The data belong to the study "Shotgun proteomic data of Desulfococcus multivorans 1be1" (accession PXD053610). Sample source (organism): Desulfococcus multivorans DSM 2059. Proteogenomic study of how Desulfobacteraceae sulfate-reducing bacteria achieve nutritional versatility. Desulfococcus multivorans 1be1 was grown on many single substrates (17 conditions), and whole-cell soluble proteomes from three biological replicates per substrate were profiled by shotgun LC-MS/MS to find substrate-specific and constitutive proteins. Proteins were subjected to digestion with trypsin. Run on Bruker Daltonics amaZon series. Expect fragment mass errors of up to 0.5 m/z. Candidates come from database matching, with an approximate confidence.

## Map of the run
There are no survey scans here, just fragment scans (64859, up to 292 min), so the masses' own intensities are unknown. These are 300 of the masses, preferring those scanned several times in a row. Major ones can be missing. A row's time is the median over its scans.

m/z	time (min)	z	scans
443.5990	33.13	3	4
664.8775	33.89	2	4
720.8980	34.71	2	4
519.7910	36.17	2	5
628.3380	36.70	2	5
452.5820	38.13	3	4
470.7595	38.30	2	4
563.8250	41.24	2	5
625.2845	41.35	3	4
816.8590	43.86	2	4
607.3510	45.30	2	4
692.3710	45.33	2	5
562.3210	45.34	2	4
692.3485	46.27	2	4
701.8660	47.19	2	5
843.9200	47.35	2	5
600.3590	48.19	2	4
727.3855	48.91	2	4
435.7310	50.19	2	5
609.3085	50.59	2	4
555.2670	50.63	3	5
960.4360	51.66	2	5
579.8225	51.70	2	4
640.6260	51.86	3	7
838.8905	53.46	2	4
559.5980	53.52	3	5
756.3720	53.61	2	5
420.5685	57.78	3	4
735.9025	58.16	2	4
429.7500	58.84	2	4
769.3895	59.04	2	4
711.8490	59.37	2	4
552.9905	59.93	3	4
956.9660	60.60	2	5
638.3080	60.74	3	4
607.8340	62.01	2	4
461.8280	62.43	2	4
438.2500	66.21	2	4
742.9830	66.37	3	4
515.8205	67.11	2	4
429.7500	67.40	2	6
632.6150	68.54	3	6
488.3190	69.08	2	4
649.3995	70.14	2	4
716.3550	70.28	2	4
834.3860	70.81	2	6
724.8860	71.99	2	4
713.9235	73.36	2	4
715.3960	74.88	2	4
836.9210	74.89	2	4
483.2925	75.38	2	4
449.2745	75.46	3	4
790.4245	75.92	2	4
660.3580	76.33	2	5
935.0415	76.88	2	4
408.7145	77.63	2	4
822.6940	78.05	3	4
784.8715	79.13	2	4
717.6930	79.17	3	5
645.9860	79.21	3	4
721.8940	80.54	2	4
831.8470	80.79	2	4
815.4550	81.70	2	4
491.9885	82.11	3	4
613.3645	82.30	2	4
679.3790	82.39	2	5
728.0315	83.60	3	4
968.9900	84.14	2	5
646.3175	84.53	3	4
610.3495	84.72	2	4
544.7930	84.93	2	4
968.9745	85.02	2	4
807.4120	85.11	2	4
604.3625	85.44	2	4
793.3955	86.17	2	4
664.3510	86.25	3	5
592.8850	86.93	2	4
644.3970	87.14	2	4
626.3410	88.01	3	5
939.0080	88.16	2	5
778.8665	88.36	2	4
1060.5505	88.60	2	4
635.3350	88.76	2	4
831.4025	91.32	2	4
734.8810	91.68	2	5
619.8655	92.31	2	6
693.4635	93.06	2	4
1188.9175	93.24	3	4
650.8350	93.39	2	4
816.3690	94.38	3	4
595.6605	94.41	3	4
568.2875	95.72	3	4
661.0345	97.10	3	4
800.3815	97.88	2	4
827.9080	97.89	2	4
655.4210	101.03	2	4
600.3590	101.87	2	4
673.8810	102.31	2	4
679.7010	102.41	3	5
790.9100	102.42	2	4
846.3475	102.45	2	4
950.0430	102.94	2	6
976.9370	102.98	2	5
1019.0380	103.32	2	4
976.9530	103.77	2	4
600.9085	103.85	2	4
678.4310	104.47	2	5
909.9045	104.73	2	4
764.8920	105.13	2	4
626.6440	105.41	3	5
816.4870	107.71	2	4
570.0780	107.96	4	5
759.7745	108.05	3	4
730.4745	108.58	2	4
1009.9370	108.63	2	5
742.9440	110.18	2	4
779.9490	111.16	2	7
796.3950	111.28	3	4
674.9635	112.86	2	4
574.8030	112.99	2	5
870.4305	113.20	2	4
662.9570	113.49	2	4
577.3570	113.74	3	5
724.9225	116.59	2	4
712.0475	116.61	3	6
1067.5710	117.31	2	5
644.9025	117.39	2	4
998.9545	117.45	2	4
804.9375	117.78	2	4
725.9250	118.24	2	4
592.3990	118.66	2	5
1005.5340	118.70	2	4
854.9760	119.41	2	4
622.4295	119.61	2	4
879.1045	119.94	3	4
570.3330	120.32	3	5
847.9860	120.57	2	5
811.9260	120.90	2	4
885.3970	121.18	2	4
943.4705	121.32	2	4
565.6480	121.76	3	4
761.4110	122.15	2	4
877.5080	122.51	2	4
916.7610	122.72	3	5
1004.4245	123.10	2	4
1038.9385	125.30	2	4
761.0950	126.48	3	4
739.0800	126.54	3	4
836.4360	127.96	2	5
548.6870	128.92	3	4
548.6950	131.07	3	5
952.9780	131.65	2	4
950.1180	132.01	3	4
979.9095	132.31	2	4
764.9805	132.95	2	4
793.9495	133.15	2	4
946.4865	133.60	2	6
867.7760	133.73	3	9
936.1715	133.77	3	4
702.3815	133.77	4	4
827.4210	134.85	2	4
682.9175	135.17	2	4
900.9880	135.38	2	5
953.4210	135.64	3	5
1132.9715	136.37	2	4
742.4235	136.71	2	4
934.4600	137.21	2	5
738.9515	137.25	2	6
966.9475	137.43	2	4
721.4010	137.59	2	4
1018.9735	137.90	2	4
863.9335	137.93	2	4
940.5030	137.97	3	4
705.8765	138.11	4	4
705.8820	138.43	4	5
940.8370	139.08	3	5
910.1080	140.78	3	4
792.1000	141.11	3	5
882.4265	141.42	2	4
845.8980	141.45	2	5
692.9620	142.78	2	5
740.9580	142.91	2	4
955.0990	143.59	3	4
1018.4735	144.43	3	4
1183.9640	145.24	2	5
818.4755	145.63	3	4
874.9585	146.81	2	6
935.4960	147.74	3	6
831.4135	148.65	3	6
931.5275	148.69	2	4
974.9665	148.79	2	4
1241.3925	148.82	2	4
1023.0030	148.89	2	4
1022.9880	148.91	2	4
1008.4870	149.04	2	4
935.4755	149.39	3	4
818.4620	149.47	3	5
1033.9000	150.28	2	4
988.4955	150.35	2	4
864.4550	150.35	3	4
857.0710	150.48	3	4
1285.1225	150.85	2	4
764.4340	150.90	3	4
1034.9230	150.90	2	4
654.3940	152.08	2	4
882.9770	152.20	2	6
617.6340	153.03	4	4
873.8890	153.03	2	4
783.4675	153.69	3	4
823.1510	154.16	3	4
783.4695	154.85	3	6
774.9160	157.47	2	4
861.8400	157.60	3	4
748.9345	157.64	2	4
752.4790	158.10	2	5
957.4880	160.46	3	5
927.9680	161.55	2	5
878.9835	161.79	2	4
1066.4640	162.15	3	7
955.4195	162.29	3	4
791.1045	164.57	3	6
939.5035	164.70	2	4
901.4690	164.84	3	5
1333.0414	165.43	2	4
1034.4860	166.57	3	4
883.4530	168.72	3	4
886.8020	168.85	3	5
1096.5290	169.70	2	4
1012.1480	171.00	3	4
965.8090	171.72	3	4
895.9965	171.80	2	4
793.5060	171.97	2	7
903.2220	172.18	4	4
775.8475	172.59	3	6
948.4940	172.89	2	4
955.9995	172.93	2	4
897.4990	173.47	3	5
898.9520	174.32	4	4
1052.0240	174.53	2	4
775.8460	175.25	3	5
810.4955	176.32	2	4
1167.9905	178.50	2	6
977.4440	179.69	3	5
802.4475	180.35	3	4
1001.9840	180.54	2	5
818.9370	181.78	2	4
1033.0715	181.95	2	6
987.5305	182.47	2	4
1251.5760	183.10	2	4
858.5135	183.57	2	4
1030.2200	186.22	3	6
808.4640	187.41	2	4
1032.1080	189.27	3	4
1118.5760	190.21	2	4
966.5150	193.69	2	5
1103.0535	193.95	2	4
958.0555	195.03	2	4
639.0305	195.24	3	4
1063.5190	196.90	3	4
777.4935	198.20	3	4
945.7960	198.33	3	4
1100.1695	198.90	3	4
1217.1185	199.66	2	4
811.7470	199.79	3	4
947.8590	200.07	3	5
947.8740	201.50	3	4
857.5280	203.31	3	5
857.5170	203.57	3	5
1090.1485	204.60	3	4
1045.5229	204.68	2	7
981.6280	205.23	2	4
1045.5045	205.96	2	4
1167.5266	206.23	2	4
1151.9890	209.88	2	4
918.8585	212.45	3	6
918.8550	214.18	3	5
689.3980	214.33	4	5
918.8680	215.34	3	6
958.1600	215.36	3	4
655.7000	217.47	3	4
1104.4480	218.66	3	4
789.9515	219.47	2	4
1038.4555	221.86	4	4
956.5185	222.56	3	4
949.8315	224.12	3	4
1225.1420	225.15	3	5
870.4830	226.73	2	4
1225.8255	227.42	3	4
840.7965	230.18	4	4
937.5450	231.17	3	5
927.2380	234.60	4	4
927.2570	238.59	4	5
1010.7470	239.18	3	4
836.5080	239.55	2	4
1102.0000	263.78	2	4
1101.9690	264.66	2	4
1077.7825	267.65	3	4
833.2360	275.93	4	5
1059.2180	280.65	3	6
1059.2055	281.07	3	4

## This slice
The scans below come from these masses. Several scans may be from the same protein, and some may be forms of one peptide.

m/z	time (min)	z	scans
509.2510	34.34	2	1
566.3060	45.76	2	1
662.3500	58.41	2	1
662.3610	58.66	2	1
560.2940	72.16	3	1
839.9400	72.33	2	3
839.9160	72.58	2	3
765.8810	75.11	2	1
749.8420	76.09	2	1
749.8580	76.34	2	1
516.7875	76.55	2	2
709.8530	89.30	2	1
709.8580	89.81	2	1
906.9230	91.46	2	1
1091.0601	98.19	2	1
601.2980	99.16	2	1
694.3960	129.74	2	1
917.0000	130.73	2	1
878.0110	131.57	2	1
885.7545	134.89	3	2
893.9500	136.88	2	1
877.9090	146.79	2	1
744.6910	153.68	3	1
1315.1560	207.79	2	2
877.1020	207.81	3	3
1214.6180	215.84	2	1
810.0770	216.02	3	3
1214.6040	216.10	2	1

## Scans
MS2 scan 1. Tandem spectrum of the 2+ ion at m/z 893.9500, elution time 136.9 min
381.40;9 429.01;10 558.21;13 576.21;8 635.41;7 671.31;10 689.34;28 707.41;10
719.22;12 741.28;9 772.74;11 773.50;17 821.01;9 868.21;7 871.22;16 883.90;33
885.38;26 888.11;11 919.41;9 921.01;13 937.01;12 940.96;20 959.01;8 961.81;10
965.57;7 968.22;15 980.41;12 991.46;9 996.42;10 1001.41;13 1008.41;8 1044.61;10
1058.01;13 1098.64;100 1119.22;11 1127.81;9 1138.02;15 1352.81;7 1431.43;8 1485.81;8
Plausible peptides:
1. IEIDSMPVEIDEIQR, probability 0.99
Annotated peaks: 558.21 b5+; 671.31 b6-H2O+; 689.34 b6+; 707.41 y12-H2O++; 773.50 y6+; 996.42 b9-H2O+; 1001.41 y8+; 1098.64 y9+; 1431.43 y12+

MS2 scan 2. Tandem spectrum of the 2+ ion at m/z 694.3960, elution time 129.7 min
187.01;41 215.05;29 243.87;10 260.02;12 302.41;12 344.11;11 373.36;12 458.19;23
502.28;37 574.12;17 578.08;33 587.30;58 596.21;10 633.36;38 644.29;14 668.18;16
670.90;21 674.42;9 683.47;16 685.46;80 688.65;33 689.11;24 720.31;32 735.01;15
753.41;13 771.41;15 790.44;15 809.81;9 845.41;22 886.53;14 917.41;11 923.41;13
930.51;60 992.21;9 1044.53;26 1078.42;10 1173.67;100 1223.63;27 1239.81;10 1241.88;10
Plausible peptides:
1. TIENPLSMEILK, probability 0.99
Annotated peaks: 187.01 a2+; 215.05 b2+; 260.02 y2+; 344.11 b3+; 373.36 y3+; 458.19 b4+; 502.28 y4+; 587.30 y10++; 633.36 y5+; 644.29 y11++; 668.18 b6+; 685.46 precursor-H2O++; 720.31 y6+; 886.53 b8+; 930.51 y8+; 1044.53 y9+; 1173.67 y10+; 1223.63 b11-H2O+

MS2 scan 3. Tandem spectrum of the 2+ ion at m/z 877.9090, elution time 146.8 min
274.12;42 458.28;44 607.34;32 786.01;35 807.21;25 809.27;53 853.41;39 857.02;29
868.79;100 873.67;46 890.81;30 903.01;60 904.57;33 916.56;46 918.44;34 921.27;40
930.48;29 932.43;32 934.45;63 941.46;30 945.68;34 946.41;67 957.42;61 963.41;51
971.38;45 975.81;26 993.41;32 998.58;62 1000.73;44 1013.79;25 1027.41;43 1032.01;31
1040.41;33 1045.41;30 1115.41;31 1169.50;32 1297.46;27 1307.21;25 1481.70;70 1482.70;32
Plausible peptides:
1. ALAEFMFDDEQAIVR, probability 0.60
2. something else, probability 0.40
Annotated peaks: 274.12 y2+; 458.28 y4+; 786.01 y13++; 868.79 precursor-H2O++; 1040.41 b9+; 1169.50 b10+; 1297.46 b11+; 1481.70 b13+; 1482.70 b13+ M+1

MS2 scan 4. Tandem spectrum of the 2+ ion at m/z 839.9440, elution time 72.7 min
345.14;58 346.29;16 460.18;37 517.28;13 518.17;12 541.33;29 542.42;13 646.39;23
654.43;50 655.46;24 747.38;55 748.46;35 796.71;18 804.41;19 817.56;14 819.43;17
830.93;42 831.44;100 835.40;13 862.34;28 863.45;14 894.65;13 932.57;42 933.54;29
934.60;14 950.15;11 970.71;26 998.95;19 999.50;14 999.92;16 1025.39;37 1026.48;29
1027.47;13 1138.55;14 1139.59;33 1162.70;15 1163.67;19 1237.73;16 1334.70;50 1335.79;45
Plausible peptides:
1. KLEAVIYDTEGDPTK, probability 0.99
Annotated peaks: 345.14 y3+; 460.18 y4+; 517.28 y5+; 541.33 b5+; 542.42 b5+ M+1; 646.39 y6+; 654.43 b6+; 655.46 b6+ M+1; 747.38 y7+; 817.56 b7+; 830.93 precursor-H2O++; 862.34 y8+; 863.45 y8+ M+1; 932.57 b8+; 933.54 b8+ M+1; 1025.39 y9+; 1026.48 y9+ M+1; 1138.55 y10+; 1162.70 b10+; 1237.73 y11+; 1334.70 b12+; 1335.79 b12+ M+1

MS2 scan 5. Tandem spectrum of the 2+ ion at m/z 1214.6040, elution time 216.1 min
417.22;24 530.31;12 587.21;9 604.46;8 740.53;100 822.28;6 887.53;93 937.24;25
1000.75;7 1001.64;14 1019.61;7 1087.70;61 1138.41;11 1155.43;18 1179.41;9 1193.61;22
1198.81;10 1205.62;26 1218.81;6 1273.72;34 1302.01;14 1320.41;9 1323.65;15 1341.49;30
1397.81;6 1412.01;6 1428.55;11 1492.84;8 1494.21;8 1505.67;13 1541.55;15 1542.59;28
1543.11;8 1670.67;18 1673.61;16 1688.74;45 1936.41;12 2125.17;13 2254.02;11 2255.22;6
Plausible peptides:
1. YGAVNVMSDFAGESIFPLLLER, probability 0.99
Annotated peaks: 417.22 y3+; 530.31 y4+; 587.21 b6-NH3+; 604.46 b6+; 740.53 y6+; 822.28 b8+; 887.53 y7+; 937.24 b9+; 1000.75 y8+; 1019.61 y18++; 1087.70 y9+; 1138.41 b11-NH3+; 1155.43 b11+; 1198.81 y10-H2O+; 1205.62 precursor-H2O++; 1273.72 y11+; 1323.65 b13-H2O+; 1341.49 b13+; 1428.55 b14+; 1541.55 b15+; 1670.67 b16-H2O+; 1688.74 b16+; 2125.17 b20+; 2254.02 b21+; 2255.22 b21+ M+1

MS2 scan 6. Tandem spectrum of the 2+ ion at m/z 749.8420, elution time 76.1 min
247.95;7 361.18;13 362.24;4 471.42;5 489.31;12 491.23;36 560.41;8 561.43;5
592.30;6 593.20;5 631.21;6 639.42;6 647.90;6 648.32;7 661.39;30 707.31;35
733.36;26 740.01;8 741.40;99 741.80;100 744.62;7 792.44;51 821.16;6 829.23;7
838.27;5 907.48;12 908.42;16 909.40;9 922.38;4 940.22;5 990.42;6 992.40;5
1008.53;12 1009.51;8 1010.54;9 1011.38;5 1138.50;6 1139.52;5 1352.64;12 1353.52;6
Plausible peptides:
1. FGGNDTDMTAQLTK, probability 0.99
Annotated peaks: 361.18 y3+; 362.24 y3+ M+1; 471.42 y4-H2O+; 489.31 y4+; 491.23 b5+; 560.41 y5+; 592.30 b6+; 647.90 y12++; 661.39 y6+; 707.31 b7+; 741.80 precursor-NH3++; 792.44 y7+; 821.16 b8-NH3+; 838.27 b8+; 907.48 y8+; 922.38 b9-NH3+; 990.42 y9-H2O+; 992.40 b10-H2O+; 1008.53 y9+; 1009.51 y9+ M+1; 1010.54 b10+; 1011.38 b10+ M+1; 1138.50 b11+; 1139.52 b11+ M+1; 1352.64 b13+; 1353.52 b13+ M+1

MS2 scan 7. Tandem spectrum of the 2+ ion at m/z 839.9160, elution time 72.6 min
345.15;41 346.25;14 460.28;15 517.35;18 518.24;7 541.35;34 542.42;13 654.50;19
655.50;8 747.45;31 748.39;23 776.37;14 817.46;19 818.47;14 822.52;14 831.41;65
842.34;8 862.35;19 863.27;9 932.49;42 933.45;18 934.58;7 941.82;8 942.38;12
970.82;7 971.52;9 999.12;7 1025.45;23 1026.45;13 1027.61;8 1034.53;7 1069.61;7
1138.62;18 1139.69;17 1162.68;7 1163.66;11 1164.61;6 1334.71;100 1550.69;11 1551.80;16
The same precursor as scan 4 and at about the same time. The peaks in common include scan 4's b12+, y3+, y4+, y5+, y7+, y8+, y9+ and y10+.
Plausible peptides:
1. KLEAVIYDTEGDPTK, probability 0.99
Annotated peaks: 345.15 y3+; 460.28 y4+; 517.35 y5+; 518.24 y5+ M+1; 541.35 b5+; 542.42 b5+ M+1; 654.50 b6+; 655.50 b6+ M+1; 747.45 y7+; 776.37 y14++; 817.46 b7+; 831.41 precursor-H2O++; 862.35 y8+; 863.27 y8+ M+1; 932.49 b8+; 933.45 b8+ M+1; 1025.45 y9+; 1026.45 y9+ M+1; 1138.62 y10+; 1162.68 b10+; 1334.71 b12+; 1550.69 y14+

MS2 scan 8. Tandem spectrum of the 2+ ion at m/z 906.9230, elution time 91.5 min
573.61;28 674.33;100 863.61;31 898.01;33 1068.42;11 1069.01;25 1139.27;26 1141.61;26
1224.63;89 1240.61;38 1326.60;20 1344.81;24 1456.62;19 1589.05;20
Plausible peptides:
1. VQELC(cam)DC(cam)YATTDPLK, probability 0.90
Annotated peaks: 573.61 y5+; 674.33 y6+; 898.01 precursor-H2O++; 1068.42 b8+ or y9+; 1139.27 b9+; 1240.61 b10+; 1326.60 y11-NH3+; 1456.62 y12+ or b12+

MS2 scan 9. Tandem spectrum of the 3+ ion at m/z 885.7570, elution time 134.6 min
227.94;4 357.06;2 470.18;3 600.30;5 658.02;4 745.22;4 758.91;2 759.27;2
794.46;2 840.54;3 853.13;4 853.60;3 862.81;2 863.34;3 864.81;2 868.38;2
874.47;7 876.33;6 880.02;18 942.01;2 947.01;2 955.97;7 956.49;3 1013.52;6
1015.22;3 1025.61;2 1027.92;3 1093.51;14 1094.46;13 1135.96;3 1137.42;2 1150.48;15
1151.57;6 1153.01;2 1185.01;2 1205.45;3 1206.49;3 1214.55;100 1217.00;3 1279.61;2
Plausible peptides:
1. VQELC(cam)DC(cam)YATTDPLKEMSELPR, probability 0.99
Annotated peaks: 227.94 b2+; 357.06 b3+; 470.18 b4+; 600.30 y10++; 658.02 y11++; 745.22 b6+; 794.46 y14++; 880.02 precursor-H2O+++; 947.01 y16-H2O++; 955.97 y16++; 1013.52 y17++; 1027.92 b17++; 1093.51 y18++; 1135.96 b19++; 1150.48 y19++; 1205.45 y20-H2O++; 1214.55 y20++

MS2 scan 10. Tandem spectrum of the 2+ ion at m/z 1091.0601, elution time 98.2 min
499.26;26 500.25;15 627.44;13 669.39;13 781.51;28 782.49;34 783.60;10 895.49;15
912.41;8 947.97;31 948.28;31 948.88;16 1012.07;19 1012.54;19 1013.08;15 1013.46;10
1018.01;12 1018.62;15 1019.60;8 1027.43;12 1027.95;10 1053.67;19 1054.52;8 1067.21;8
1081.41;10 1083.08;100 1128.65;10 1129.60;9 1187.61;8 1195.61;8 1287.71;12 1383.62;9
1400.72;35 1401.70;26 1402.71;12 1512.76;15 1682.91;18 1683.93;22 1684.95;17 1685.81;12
Plausible peptides:
1. SAKPDAVIC(cam)WGTNPGPAVVNK, probability 0.99
Annotated peaks: 499.26 b5+; 627.44 y6+; 669.39 b7+; 781.51 y8+; 782.49 b8+; 783.60 b8+ M+1; 895.49 y9+; 948.28 y18++; 1012.07 y19++; 1018.01 b20++; 1053.67 y11+; 1054.52 y11+ M+1; 1128.65 b10+; 1383.62 b13-NH3+; 1400.72 b13+; 1401.70 b13+ M+1; 1512.76 y14+; 1682.91 y16+; 1683.93 y16+ M+1

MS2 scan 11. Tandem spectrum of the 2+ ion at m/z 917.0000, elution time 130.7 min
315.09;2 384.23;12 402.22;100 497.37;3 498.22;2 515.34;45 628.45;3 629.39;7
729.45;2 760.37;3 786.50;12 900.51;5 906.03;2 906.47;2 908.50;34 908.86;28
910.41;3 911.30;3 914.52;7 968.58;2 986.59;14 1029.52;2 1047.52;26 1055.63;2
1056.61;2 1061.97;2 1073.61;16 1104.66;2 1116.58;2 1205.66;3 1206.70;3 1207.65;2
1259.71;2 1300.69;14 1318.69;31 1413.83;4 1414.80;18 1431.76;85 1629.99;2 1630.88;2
Plausible peptides:
1. FIELAGESAEGTLLPTGK, probability 0.99
Annotated peaks: 384.23 y4-H2O+; 402.22 y4+; 497.37 y5-H2O+; 515.34 y5+; 628.45 y6+; 729.45 y7+; 760.37 b7+; 786.50 y8+; 900.51 b9-H2O+; 908.86 precursor-NH3++; 968.58 y10-H2O+; 986.59 y10+; 1029.52 b10-H2O+; 1047.52 b10+; 1055.63 y11-H2O+; 1073.61 y11+; 1104.66 b11+; 1205.66 b12+; 1259.71 y13+; 1300.69 b13-H2O+; 1318.69 b13+; 1413.83 b14-H2O+; 1431.76 b14+

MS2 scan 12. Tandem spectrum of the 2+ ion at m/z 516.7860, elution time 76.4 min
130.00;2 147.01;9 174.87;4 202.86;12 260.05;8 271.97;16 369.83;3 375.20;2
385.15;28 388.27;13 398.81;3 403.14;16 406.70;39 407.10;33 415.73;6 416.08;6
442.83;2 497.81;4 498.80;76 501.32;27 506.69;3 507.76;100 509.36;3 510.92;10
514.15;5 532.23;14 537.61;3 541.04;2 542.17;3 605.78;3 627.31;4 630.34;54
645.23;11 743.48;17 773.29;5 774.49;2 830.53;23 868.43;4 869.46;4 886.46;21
Plausible peptides:
1. DSSIELQIK, probability 0.99
Annotated peaks: 130.00 y1-NH3+; 147.01 y1+; 202.86 b2+; 260.05 y2+; 271.97 b3-H2O+; 375.20 a4+; 385.15 b4-H2O+; 388.27 y3+; 403.14 b4+; 406.70 y7-H2O++; 415.73 y7++; 501.32 y4+; 507.76 precursor-H2O++; 514.15 b5-H2O+; 532.23 b5+; 627.31 b6-H2O+; 630.34 y5+; 645.23 b6+; 743.48 y6+; 773.29 b7+; 830.53 y7+; 868.43 b8-H2O+; 869.46 b8-NH3+; 886.46 b8+

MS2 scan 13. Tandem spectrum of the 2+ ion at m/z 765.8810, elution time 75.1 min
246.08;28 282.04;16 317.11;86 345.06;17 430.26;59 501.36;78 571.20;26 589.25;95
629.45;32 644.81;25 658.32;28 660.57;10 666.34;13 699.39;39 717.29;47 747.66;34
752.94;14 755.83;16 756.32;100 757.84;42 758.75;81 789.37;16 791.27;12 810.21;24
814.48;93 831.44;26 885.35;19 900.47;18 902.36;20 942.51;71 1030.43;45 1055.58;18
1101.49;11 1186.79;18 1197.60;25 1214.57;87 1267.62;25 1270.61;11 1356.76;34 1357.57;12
Plausible peptides:
1. SQEMIQNAQALAAR, probability 0.99
Annotated peaks: 246.08 y2+; 317.11 a3+ or y3+; 345.06 b3+; 430.26 y4+; 501.36 y5+; 571.20 b5-H2O+; 589.25 b5+; 629.45 y6+; 658.32 y12++; 699.39 b6-H2O+; 717.29 b6+; 757.84 precursor-NH3++; 814.48 y8+; 831.44 b7+; 885.35 b8-NH3+; 902.36 b8+; 942.51 y9+; 1030.43 b9+; 1055.58 y10+; 1101.49 b10+; 1186.79 y11+; 1197.60 b11-NH3+; 1214.57 b11+; 1267.62 b12-H2O+; 1356.76 b13+; 1357.57 b13+ M+1

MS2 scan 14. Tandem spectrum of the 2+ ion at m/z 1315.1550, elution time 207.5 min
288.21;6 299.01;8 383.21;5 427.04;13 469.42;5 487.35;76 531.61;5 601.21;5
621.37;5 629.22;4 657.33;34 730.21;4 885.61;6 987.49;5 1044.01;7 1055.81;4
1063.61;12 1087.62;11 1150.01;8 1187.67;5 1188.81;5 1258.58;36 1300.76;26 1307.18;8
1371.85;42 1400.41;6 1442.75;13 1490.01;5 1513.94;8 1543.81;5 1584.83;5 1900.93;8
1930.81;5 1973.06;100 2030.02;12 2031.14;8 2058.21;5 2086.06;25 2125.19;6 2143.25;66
Plausible peptides:
1. TTELVIPGYAAAIAGDVEEELPGWK, probability 0.99
Annotated peaks: 469.42 y4-H2O+; 487.35 y4+; 657.33 b6+; 987.49 y8+; 1150.01 y22++; 1187.67 b12+; 1258.58 y11+; 1300.76 b13+; 1371.85 b14+; 1442.75 y13+; 1513.94 y14+; 1543.81 b16+; 1584.83 y15+; 1900.93 b19+; 1973.06 y19+; 2030.02 b20+; 2031.14 b20+ M+1; 2086.06 y20+; 2125.19 b21-H2O+; 2143.25 b21+

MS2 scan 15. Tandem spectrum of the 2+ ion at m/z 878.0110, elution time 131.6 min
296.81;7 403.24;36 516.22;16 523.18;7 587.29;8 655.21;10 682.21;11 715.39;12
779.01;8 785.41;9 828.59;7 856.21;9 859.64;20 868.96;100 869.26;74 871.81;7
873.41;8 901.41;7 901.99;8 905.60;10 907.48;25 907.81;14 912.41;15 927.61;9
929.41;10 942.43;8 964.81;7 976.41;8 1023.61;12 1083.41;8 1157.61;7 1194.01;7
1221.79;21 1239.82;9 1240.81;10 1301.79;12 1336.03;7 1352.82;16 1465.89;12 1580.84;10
Plausible peptides:
1. VGALISGGGTNLQAIIDR, probability 0.99
Annotated peaks: 403.24 y3+; 516.22 y4+; 523.18 b6-H2O+; 587.29 y5+; 655.21 b8+; 715.39 y6+; 785.41 a10+; 828.59 y7+; 868.96 precursor-H2O++; 927.61 b11+; 942.43 y8+; 1023.61 b12-NH3+; 1083.41 y10-NH3+; 1157.61 y11+; 1221.79 b14-H2O+; 1239.82 b14+; 1301.79 y13+; 1352.82 b15+; 1465.89 b16+; 1580.84 b17+

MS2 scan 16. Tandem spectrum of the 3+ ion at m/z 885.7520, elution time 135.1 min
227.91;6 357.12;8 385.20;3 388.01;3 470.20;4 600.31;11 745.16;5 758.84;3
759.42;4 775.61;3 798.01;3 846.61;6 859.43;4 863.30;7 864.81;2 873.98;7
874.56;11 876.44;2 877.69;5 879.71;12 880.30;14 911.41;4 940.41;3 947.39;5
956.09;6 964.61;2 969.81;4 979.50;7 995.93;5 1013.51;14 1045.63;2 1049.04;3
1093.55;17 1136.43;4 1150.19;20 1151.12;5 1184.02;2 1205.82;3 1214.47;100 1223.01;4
The same precursor as scan 9. The peaks in common include scan 9's b4+, b6+, y10++, y16++, y17++, y18++, y19++ and y20++.
Plausible peptides:
1. VQELC(cam)DC(cam)YATTDPLKEMSELPR, probability 0.90
Annotated peaks: 227.91 b2+; 357.12 b3+; 385.20 y3+; 470.20 b4+; 600.31 y10++; 745.16 b6+; 758.84 y13++; 879.71 precursor-H2O+++; 956.09 y16++; 1013.51 y17++; 1093.55 y18++; 1150.19 y19++; 1214.47 y20++

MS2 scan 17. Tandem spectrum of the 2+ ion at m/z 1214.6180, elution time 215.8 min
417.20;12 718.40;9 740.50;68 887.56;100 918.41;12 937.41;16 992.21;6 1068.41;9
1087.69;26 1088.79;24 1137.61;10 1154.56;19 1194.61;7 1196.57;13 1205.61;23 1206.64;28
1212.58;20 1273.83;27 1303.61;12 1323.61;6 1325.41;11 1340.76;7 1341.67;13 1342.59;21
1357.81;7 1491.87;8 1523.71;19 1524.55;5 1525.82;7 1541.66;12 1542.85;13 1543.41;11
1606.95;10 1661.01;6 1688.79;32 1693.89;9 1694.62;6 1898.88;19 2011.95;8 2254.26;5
The same precursor as scan 5 and at about the same time. Shared peaks include that scan's b15+, b16+, b21+, y3+, y6+, y7+, y9+ and y11+.
Plausible peptides:
1. YGAVNVMSDFAGESIFPLLLER, probability 0.99
Annotated peaks: 417.20 y3+; 718.40 b7-NH3+; 740.50 y6+; 887.56 y7+; 937.41 b9+; 1087.69 y9+; 1137.61 b11-H2O+; 1194.61 b12-H2O+; 1205.61 precursor-H2O++; 1212.58 b12+; 1273.83 y11+; 1323.61 b13-H2O+; 1341.67 b13+; 1491.87 y13+; 1523.71 b15-H2O+; 1524.55 b15-H2O+ M+1; 1541.66 b15+; 1542.85 b15+ M+1; 1606.95 y14+; 1688.79 b16+; 1693.89 y15+; 1898.88 b18+; 2011.95 b19+; 2254.26 b21+

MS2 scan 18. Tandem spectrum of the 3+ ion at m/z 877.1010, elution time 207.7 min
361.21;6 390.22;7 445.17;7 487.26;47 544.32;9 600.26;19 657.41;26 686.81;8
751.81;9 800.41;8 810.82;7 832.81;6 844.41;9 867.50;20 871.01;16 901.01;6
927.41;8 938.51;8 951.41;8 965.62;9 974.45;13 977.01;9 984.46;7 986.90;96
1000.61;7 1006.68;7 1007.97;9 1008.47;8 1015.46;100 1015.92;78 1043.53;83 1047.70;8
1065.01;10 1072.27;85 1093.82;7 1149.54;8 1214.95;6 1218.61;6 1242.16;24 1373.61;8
Plausible peptides:
1. TTELVIPGYAAAIAGDVEEELPGWK, probability 0.90
Annotated peaks: 390.22 y3+; 445.17 b4+; 487.26 y4+; 544.32 b5+; 600.26 y5+; 657.41 b6+; 686.81 b14++; 901.01 y17-H2O++; 938.51 y18++; 974.45 b9+; 986.90 y19++; 1006.68 b20-H2O++; 1015.46 b20++; 1043.53 y20++; 1072.27 b21++; 1149.54 y22++ or b23++; 1242.16 b24++

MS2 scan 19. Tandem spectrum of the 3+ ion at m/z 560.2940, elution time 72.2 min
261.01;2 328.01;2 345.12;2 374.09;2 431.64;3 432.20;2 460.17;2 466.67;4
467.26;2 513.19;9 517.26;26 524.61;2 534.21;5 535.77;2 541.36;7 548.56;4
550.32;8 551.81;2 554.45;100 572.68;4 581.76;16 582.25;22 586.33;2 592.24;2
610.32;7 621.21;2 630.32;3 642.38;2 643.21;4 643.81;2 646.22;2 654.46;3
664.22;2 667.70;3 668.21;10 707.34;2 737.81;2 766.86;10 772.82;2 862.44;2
The same neutral mass as scan 4, in a different charge state. Recurring here: scan 4's b5+, b6+, y4+, y5+ and y8+.
Plausible peptides:
1. KLEAVIYDTEGDPTK, probability 0.99
Annotated peaks: 374.09 y7++; 431.64 y8++; 460.17 y4+; 466.67 b8++; 513.19 y9++; 517.26 y5+; 541.36 b5+; 554.45 precursor-H2O+++; 582.25 b10++; 654.46 b6+; 668.21 b12++; 766.86 b14++ or y14-H2O++; 862.44 y8+

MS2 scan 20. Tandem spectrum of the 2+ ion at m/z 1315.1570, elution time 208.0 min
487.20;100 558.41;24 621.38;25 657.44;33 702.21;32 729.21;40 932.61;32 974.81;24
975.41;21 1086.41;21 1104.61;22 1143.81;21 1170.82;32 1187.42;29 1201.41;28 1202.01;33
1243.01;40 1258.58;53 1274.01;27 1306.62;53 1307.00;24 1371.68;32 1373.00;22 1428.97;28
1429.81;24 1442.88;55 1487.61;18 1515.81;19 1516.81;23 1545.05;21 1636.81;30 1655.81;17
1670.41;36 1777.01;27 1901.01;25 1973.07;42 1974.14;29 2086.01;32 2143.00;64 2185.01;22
Same precursor as scan 14. Recurring here: scan 14's b14+, b19+, b21+, y4+, y11+, y13+, y19+ and y20+.
Plausible peptides:
1. TTELVIPGYAAAIAGDVEEELPGWK, probability 0.90
Annotated peaks: 487.20 y4+; 657.44 b6+; 729.21 y6+; 1086.41 y9+; 1187.42 b12+; 1201.41 y10+; 1258.58 y11+; 1306.62 precursor-H2O++; 1307.00 precursor-NH3++; 1371.68 b14+; 1428.97 b15+; 1429.81 b15+ M+1; 1442.88 y13+; 1515.81 a16+; 1655.81 y16+; 1901.01 b19+; 1973.07 y19+; 1974.14 y19+ M+1; 2086.01 y20+; 2143.00 b21+; 2185.01 y21+

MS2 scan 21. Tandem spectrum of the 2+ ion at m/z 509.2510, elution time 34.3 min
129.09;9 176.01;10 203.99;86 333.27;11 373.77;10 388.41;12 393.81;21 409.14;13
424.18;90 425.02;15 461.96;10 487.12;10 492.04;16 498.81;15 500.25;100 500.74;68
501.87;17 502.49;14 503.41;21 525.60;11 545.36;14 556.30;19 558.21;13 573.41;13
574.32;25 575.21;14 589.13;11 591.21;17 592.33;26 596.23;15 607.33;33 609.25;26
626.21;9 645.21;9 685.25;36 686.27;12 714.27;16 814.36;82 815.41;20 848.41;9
Plausible peptides:
1. GITHFEEGK, probability 0.85
2. something else, probability 0.15
Annotated peaks: 129.09 y1-H2O+; 203.99 y2+; 333.27 y3+; 373.77 y6++; 409.14 b4+; 424.18 y7++; 500.25 precursor-H2O++; 556.30 b5+; 591.21 y5-H2O+; 609.25 y5+; 685.25 b6+; 686.27 b6+ M+1; 814.36 b7+; 815.41 b7+ M+1

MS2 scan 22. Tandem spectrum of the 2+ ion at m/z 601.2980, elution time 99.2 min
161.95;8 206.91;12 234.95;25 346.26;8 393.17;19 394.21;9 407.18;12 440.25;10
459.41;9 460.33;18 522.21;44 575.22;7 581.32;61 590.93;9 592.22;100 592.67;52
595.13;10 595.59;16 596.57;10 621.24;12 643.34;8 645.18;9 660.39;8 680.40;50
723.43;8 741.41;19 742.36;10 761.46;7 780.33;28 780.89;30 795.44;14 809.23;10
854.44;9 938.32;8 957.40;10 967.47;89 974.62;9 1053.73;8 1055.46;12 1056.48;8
Plausible peptides:
1. FSGDDVGMFVK, probability 0.99
Annotated peaks: 393.17 y3+; 407.18 b4+; 522.21 b5+; 581.32 y5+; 592.22 precursor-H2O++; 621.24 b6+; 680.40 y6+; 795.44 y7+; 809.23 b8+; 938.32 b9-H2O+; 967.47 y9+; 1055.46 b10+; 1056.48 b10+ M+1

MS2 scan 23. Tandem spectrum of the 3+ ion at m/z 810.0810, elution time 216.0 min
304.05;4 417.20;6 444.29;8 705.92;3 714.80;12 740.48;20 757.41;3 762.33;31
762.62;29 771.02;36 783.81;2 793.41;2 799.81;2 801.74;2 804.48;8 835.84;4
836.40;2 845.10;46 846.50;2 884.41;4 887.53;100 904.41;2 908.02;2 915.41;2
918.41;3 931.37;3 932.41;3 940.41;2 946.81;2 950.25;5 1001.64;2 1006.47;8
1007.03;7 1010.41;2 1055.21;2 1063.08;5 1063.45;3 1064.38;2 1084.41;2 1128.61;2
The same neutral mass as scan 17, at another charge and at about the same time. Shared peaks include that scan's y3+, y6+ and y7+.
Plausible peptides:
1. YGAVNVMSDFAGESIFPLLLER, probability 0.60
2. something else, probability 0.40
Annotated peaks: 304.05 y2+; 417.20 y3+; 444.29 y7++; 705.92 b14-H2O++; 714.80 b14++; 740.48 y6+; 762.33 b15-H2O++; 771.02 b15++; 835.84 b16-H2O++; 845.10 b16++; 884.41 b17-H2O++; 887.53 y7+; 1006.47 b19++; 1063.08 b20++; 1084.41 b10+

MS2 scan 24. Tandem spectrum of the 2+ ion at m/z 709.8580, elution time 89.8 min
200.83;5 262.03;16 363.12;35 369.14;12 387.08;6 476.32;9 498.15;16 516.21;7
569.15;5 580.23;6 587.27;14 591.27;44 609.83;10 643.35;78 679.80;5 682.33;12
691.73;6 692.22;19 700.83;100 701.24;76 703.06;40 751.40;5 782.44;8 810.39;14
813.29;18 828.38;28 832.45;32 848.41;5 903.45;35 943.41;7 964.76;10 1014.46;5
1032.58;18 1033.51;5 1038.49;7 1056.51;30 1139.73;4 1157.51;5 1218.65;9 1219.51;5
Plausible peptides:
1. AESVEALQDLTDK, probability 0.99
Annotated peaks: 262.03 y2+; 363.12 y3+; 369.14 b4-H2O+; 387.08 b4+; 476.32 y4+; 498.15 b5-H2O+; 516.21 b5+; 569.15 b6-H2O+; 587.27 b6+; 591.27 y5+; 609.83 y11++; 682.33 b7-H2O+; 700.83 precursor-H2O++; 810.39 b8-H2O+; 828.38 b8+; 832.45 y7+; 903.45 y8+; 943.41 b9+; 1014.46 y9-H2O+; 1032.58 y9+; 1033.51 y9+ M+1; 1038.49 b10-H2O+; 1056.51 b10+; 1157.51 b11+; 1218.65 y11+; 1219.51 y11+ M+1

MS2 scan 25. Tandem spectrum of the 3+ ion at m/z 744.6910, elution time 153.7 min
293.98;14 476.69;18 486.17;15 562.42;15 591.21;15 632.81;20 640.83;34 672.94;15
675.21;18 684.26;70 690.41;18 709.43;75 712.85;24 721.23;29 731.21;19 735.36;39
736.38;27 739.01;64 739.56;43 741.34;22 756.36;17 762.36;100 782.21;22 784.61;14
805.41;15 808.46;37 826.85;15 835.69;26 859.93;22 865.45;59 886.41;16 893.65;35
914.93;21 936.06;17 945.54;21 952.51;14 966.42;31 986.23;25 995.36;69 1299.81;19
Plausible peptides:
1. DNIESLTDHVGVSGVFNFGPK, probability 0.99
Annotated peaks: 476.69 y9++; 562.42 y5+; 591.21 b11++; 640.83 b12++; 672.94 y13++; 684.26 b13++; 709.43 y6+; 712.85 b14++; 739.01 precursor-H2O+++; 756.36 b7-NH3+; 762.36 b15++; 808.46 y7+; 826.85 b16-H2O++; 865.45 y8+; 945.54 y18++; 952.51 y9+; 966.42 b18++; 986.23 b19-H2O++; 995.36 b19++

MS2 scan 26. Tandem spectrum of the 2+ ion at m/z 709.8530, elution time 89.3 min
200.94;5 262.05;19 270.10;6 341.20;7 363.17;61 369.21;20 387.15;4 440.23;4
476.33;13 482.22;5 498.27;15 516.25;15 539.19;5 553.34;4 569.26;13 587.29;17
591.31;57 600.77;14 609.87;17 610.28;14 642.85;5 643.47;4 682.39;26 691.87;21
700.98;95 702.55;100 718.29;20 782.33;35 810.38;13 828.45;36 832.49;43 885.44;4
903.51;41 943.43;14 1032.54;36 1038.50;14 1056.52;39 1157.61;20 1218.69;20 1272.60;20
The same precursor as scan 24. Shared peaks include that scan's y3+, y4+, y5+, y7+, y8+, y9+, y11+ and y11++.
Plausible peptides:
1. AESVEALQDLTDK, probability 0.99
Annotated peaks: 200.94 b2+; 262.05 y2+; 270.10 b3-H2O+; 363.17 y3+; 369.21 b4-H2O+; 387.15 b4+; 476.33 y4+; 498.27 b5-H2O+; 516.25 b5+; 569.26 b6-H2O+; 587.29 b6+; 591.31 y5+; 609.87 y11++; 682.39 b7-H2O+; 700.98 precursor-H2O++; 810.38 b8-H2O+; 828.45 b8+; 832.49 y7+; 885.44 y8-H2O+; 903.51 y8+; 943.43 b9+; 1032.54 y9+; 1038.50 b10-H2O+; 1056.52 b10+; 1157.61 b11+; 1218.69 y11+; 1272.60 b12+

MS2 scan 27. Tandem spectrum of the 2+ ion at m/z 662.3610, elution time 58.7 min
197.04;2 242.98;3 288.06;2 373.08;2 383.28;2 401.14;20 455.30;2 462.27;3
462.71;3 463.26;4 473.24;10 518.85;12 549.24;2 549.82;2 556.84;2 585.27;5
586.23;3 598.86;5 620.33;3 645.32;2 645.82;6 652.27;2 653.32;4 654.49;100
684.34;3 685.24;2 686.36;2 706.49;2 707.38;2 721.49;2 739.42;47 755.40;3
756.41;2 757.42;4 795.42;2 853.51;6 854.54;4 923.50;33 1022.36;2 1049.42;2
Plausible peptides:
1. TGELPSPGPNVAGK, probability 0.90
Annotated peaks: 288.06 b3+; 401.14 b4+; 462.27 y10++; 518.85 y11++; 653.32 precursor-H2O++; 739.42 y8+; 923.50 y10+

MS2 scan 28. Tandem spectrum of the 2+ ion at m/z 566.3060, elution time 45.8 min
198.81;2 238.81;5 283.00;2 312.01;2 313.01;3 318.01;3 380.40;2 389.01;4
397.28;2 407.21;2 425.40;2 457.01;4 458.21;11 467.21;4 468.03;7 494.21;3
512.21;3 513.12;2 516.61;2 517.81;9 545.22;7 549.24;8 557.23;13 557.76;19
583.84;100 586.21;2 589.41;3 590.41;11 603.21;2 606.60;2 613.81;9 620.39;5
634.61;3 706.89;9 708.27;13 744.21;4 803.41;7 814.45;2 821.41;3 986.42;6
Plausible peptides:
1. TPLISC(cam)AAGNK, probability 0.99
Annotated peaks: 198.81 b2+; 312.01 b3+; 318.01 y3+; 389.01 y4+; 397.28 a4+; 407.21 b4-H2O+; 458.21 y9-H2O++; 467.21 y9++; 494.21 b5-H2O+; 512.21 b5+; 557.23 precursor-H2O++; 603.21 y6-NH3+; 706.89 y7+; 814.45 b8+

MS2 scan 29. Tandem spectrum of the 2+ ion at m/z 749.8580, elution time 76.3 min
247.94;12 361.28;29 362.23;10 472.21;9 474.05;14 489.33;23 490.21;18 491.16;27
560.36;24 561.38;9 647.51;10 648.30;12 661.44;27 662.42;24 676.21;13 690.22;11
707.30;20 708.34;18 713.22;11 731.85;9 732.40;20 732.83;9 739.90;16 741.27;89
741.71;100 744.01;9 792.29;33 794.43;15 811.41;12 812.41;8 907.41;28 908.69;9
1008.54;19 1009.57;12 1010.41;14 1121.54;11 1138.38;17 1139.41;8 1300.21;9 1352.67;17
Same precursor as scan 6 and at about the same time. Recurring here: that scan's y3+, y4+, y5+, y6+, y7+, y8+, y9+ and y12++.
Plausible peptides:
1. FGGNDTDMTAQLTK, probability 0.99
Annotated peaks: 361.28 y3+; 362.23 y3+ M+1; 472.21 y4-NH3+; 474.05 b5-NH3+; 489.33 y4+; 491.16 b5+; 560.36 y5+; 561.38 y5+ M+1; 648.30 y12++; 661.44 y6+; 690.22 b7-NH3+; 707.30 b7+; 741.27 precursor-H2O++; 741.71 precursor-NH3++; 792.29 y7+; 907.41 y8+; 1008.54 y9+; 1009.57 y9+ M+1; 1010.41 b10+; 1121.54 b11-NH3+; 1138.38 b11+; 1139.41 b11+ M+1; 1352.67 b13+

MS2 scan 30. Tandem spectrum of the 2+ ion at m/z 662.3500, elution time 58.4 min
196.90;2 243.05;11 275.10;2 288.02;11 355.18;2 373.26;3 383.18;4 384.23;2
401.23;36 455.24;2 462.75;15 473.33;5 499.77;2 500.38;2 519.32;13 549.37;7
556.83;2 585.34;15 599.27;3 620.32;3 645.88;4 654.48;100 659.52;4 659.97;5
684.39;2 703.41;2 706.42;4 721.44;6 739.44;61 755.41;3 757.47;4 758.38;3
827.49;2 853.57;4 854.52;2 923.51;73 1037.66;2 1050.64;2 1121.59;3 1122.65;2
Same precursor as scan 27 and at about the same time. Recurring here: that scan's b3+, b4+, y8+ and y10+.
Plausible peptides:
1. TGELPSPGPNVAGK, probability 0.90
Annotated peaks: 275.10 y3+; 288.02 b3+; 373.26 a4+; 383.18 b4-H2O+; 401.23 b4+; 585.34 b6+ or y6+; 739.44 y8+; 923.51 y10+

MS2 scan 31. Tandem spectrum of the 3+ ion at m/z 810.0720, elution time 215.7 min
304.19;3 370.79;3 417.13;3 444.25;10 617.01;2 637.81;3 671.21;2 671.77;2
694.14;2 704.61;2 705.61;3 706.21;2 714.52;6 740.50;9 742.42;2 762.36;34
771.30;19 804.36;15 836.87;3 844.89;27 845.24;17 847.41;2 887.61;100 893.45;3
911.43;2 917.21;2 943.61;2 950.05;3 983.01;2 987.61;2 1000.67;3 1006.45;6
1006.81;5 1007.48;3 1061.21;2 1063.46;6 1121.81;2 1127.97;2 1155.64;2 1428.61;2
Same neutral mass as scan 5, in a different charge state and at about the same time. The peaks in common include scan 5's b14+, y3+, y6+, y7+ and y8+.
Plausible peptides:
1. YGAVNVMSDFAGESIFPLLLER, probability 0.90
Annotated peaks: 304.19 y2+; 370.79 y6++; 417.13 y3+; 444.25 y7++; 637.81 y11++; 740.50 y6+; 762.36 b15-H2O++; 771.30 b15++; 844.89 b16++; 887.61 y7+; 893.45 b17++; 950.05 b18++; 1000.67 y8+; 1006.45 b19++; 1428.61 b14+

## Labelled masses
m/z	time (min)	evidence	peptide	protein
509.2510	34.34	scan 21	GITHFEEGK	Uncharacterized protein (S7U0Y2)
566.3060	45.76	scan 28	TPLISC(cam)AAGNK	Extracellular ligand-binding receptor (S7U6Z0)
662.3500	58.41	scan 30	TGELPSPGPNVAGK	Uncharacterized protein (S7U0Y2)
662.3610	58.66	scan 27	TGELPSPGPNVAGK	Uncharacterized protein (S7U0Y2)
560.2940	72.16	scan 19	KLEAVIYDTEGDPTK	Extracellular ligand-binding receptor (S7U6Z0)
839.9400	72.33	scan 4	KLEAVIYDTEGDPTK	Extracellular ligand-binding receptor (S7U6Z0)
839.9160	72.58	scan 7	KLEAVIYDTEGDPTK	Extracellular ligand-binding receptor (S7U6Z0)
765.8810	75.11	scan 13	SQEMIQNAQALAAR	clpB
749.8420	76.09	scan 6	FGGNDTDMTAQLTK	Extracellular ligand-binding receptor (S7U6Z0)
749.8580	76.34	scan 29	FGGNDTDMTAQLTK	Extracellular ligand-binding receptor (S7U6Z0)
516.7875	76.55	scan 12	DSSIELQIK	Uncharacterized protein (S7U0Y2)
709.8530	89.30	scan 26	AESVEALQDLTDK	CO dehydrogenase/acetyl-CoA synthase delta subunit, TIM barrel (S7TGG6)
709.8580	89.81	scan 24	AESVEALQDLTDK	CO dehydrogenase/acetyl-CoA synthase delta subunit, TIM barrel (S7TGG6)
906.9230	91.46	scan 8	VQELC(cam)DC(cam)YATTDPLK	Uncharacterized protein (S7U0Y2)
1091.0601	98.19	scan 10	SAKPDAVIC(cam)WGTNPGPAVVNK	Extracellular ligand-binding receptor (S7U6Z0)
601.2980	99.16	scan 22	FSGDDVGMFVK	CO dehydrogenase/acetyl-CoA synthase delta subunit, TIM barrel (S7TGG6)
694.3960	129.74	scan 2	TIENPLSMEILK	clpB
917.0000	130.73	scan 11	FIELAGESAEGTLLPTGK	Extracellular ligand-binding receptor (S7U6Z0)
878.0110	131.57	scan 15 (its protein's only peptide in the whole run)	VGALISGGGTNLQAIIDR	purN (rests on one peptide)
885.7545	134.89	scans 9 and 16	VQELC(cam)DC(cam)YATTDPLKEMSELPR	Uncharacterized protein (S7U0Y2)
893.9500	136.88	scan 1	IEIDSMPVEIDEIQR	clpB
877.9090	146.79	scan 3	ALAEFMFDDEQAIVR (uncertain)	clpB, if the peptide is right
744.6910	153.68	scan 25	DNIESLTDHVGVSGVFNFGPK	Extracellular ligand-binding receptor (S7U6Z0)
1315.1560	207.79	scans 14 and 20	TTELVIPGYAAAIAGDVEEELPGWK	CO dehydrogenase/acetyl-CoA synthase delta subunit, TIM barrel (S7TGG6)
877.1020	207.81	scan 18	TTELVIPGYAAAIAGDVEEELPGWK	CO dehydrogenase/acetyl-CoA synthase delta subunit, TIM barrel (S7TGG6)
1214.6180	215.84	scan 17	YGAVNVMSDFAGESIFPLLLER	CO dehydrogenase/acetyl-CoA synthase delta subunit, TIM barrel (S7TGG6)
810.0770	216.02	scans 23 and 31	YGAVNVMSDFAGESIFPLLLER	CO dehydrogenase/acetyl-CoA synthase delta subunit, TIM barrel (S7TGG6)
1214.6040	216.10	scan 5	YGAVNVMSDFAGESIFPLLLER	CO dehydrogenase/acetyl-CoA synthase delta subunit, TIM barrel (S7TGG6)

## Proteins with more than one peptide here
- Scans 1, 2 and 13: 3 peptides of Chaperone protein ClpB (clpB, S7V3I0). These scans cover residues 10-23, 403-417 and 826-837 of its 861 residues. Scan 3 may belong here too.
- Scans 4, 6, 7, 10, 11, 19, 25, 28 and 29: 6 peptides of Extracellular ligand-binding receptor (dsmv_0921, S7U6Z0). These scans cover residues 74-88, 126-136, 205-218, 221-241, 263-280 and 342-362 of its 386 residues.
- Scans 5, 14, 17, 18, 20, 22, 24, 26 and 31: 4 peptides of CO dehydrogenase/acetyl-CoA synthase delta subunit, TIM barrel (dsmv_0561, S7TGG6). These scans cover residues 208-220, 289-310, 384-394 and 404-428 of its 448 residues. Scan 23 may belong here too.
- Scans 8, 9, 12, 16, 21, 27 and 30: 5 peptides of Uncharacterized protein (dsmv_1422, S7U0Y2). These scans cover residues 11-32, 77-90, 97-105 and 116-124 of its 140 residues.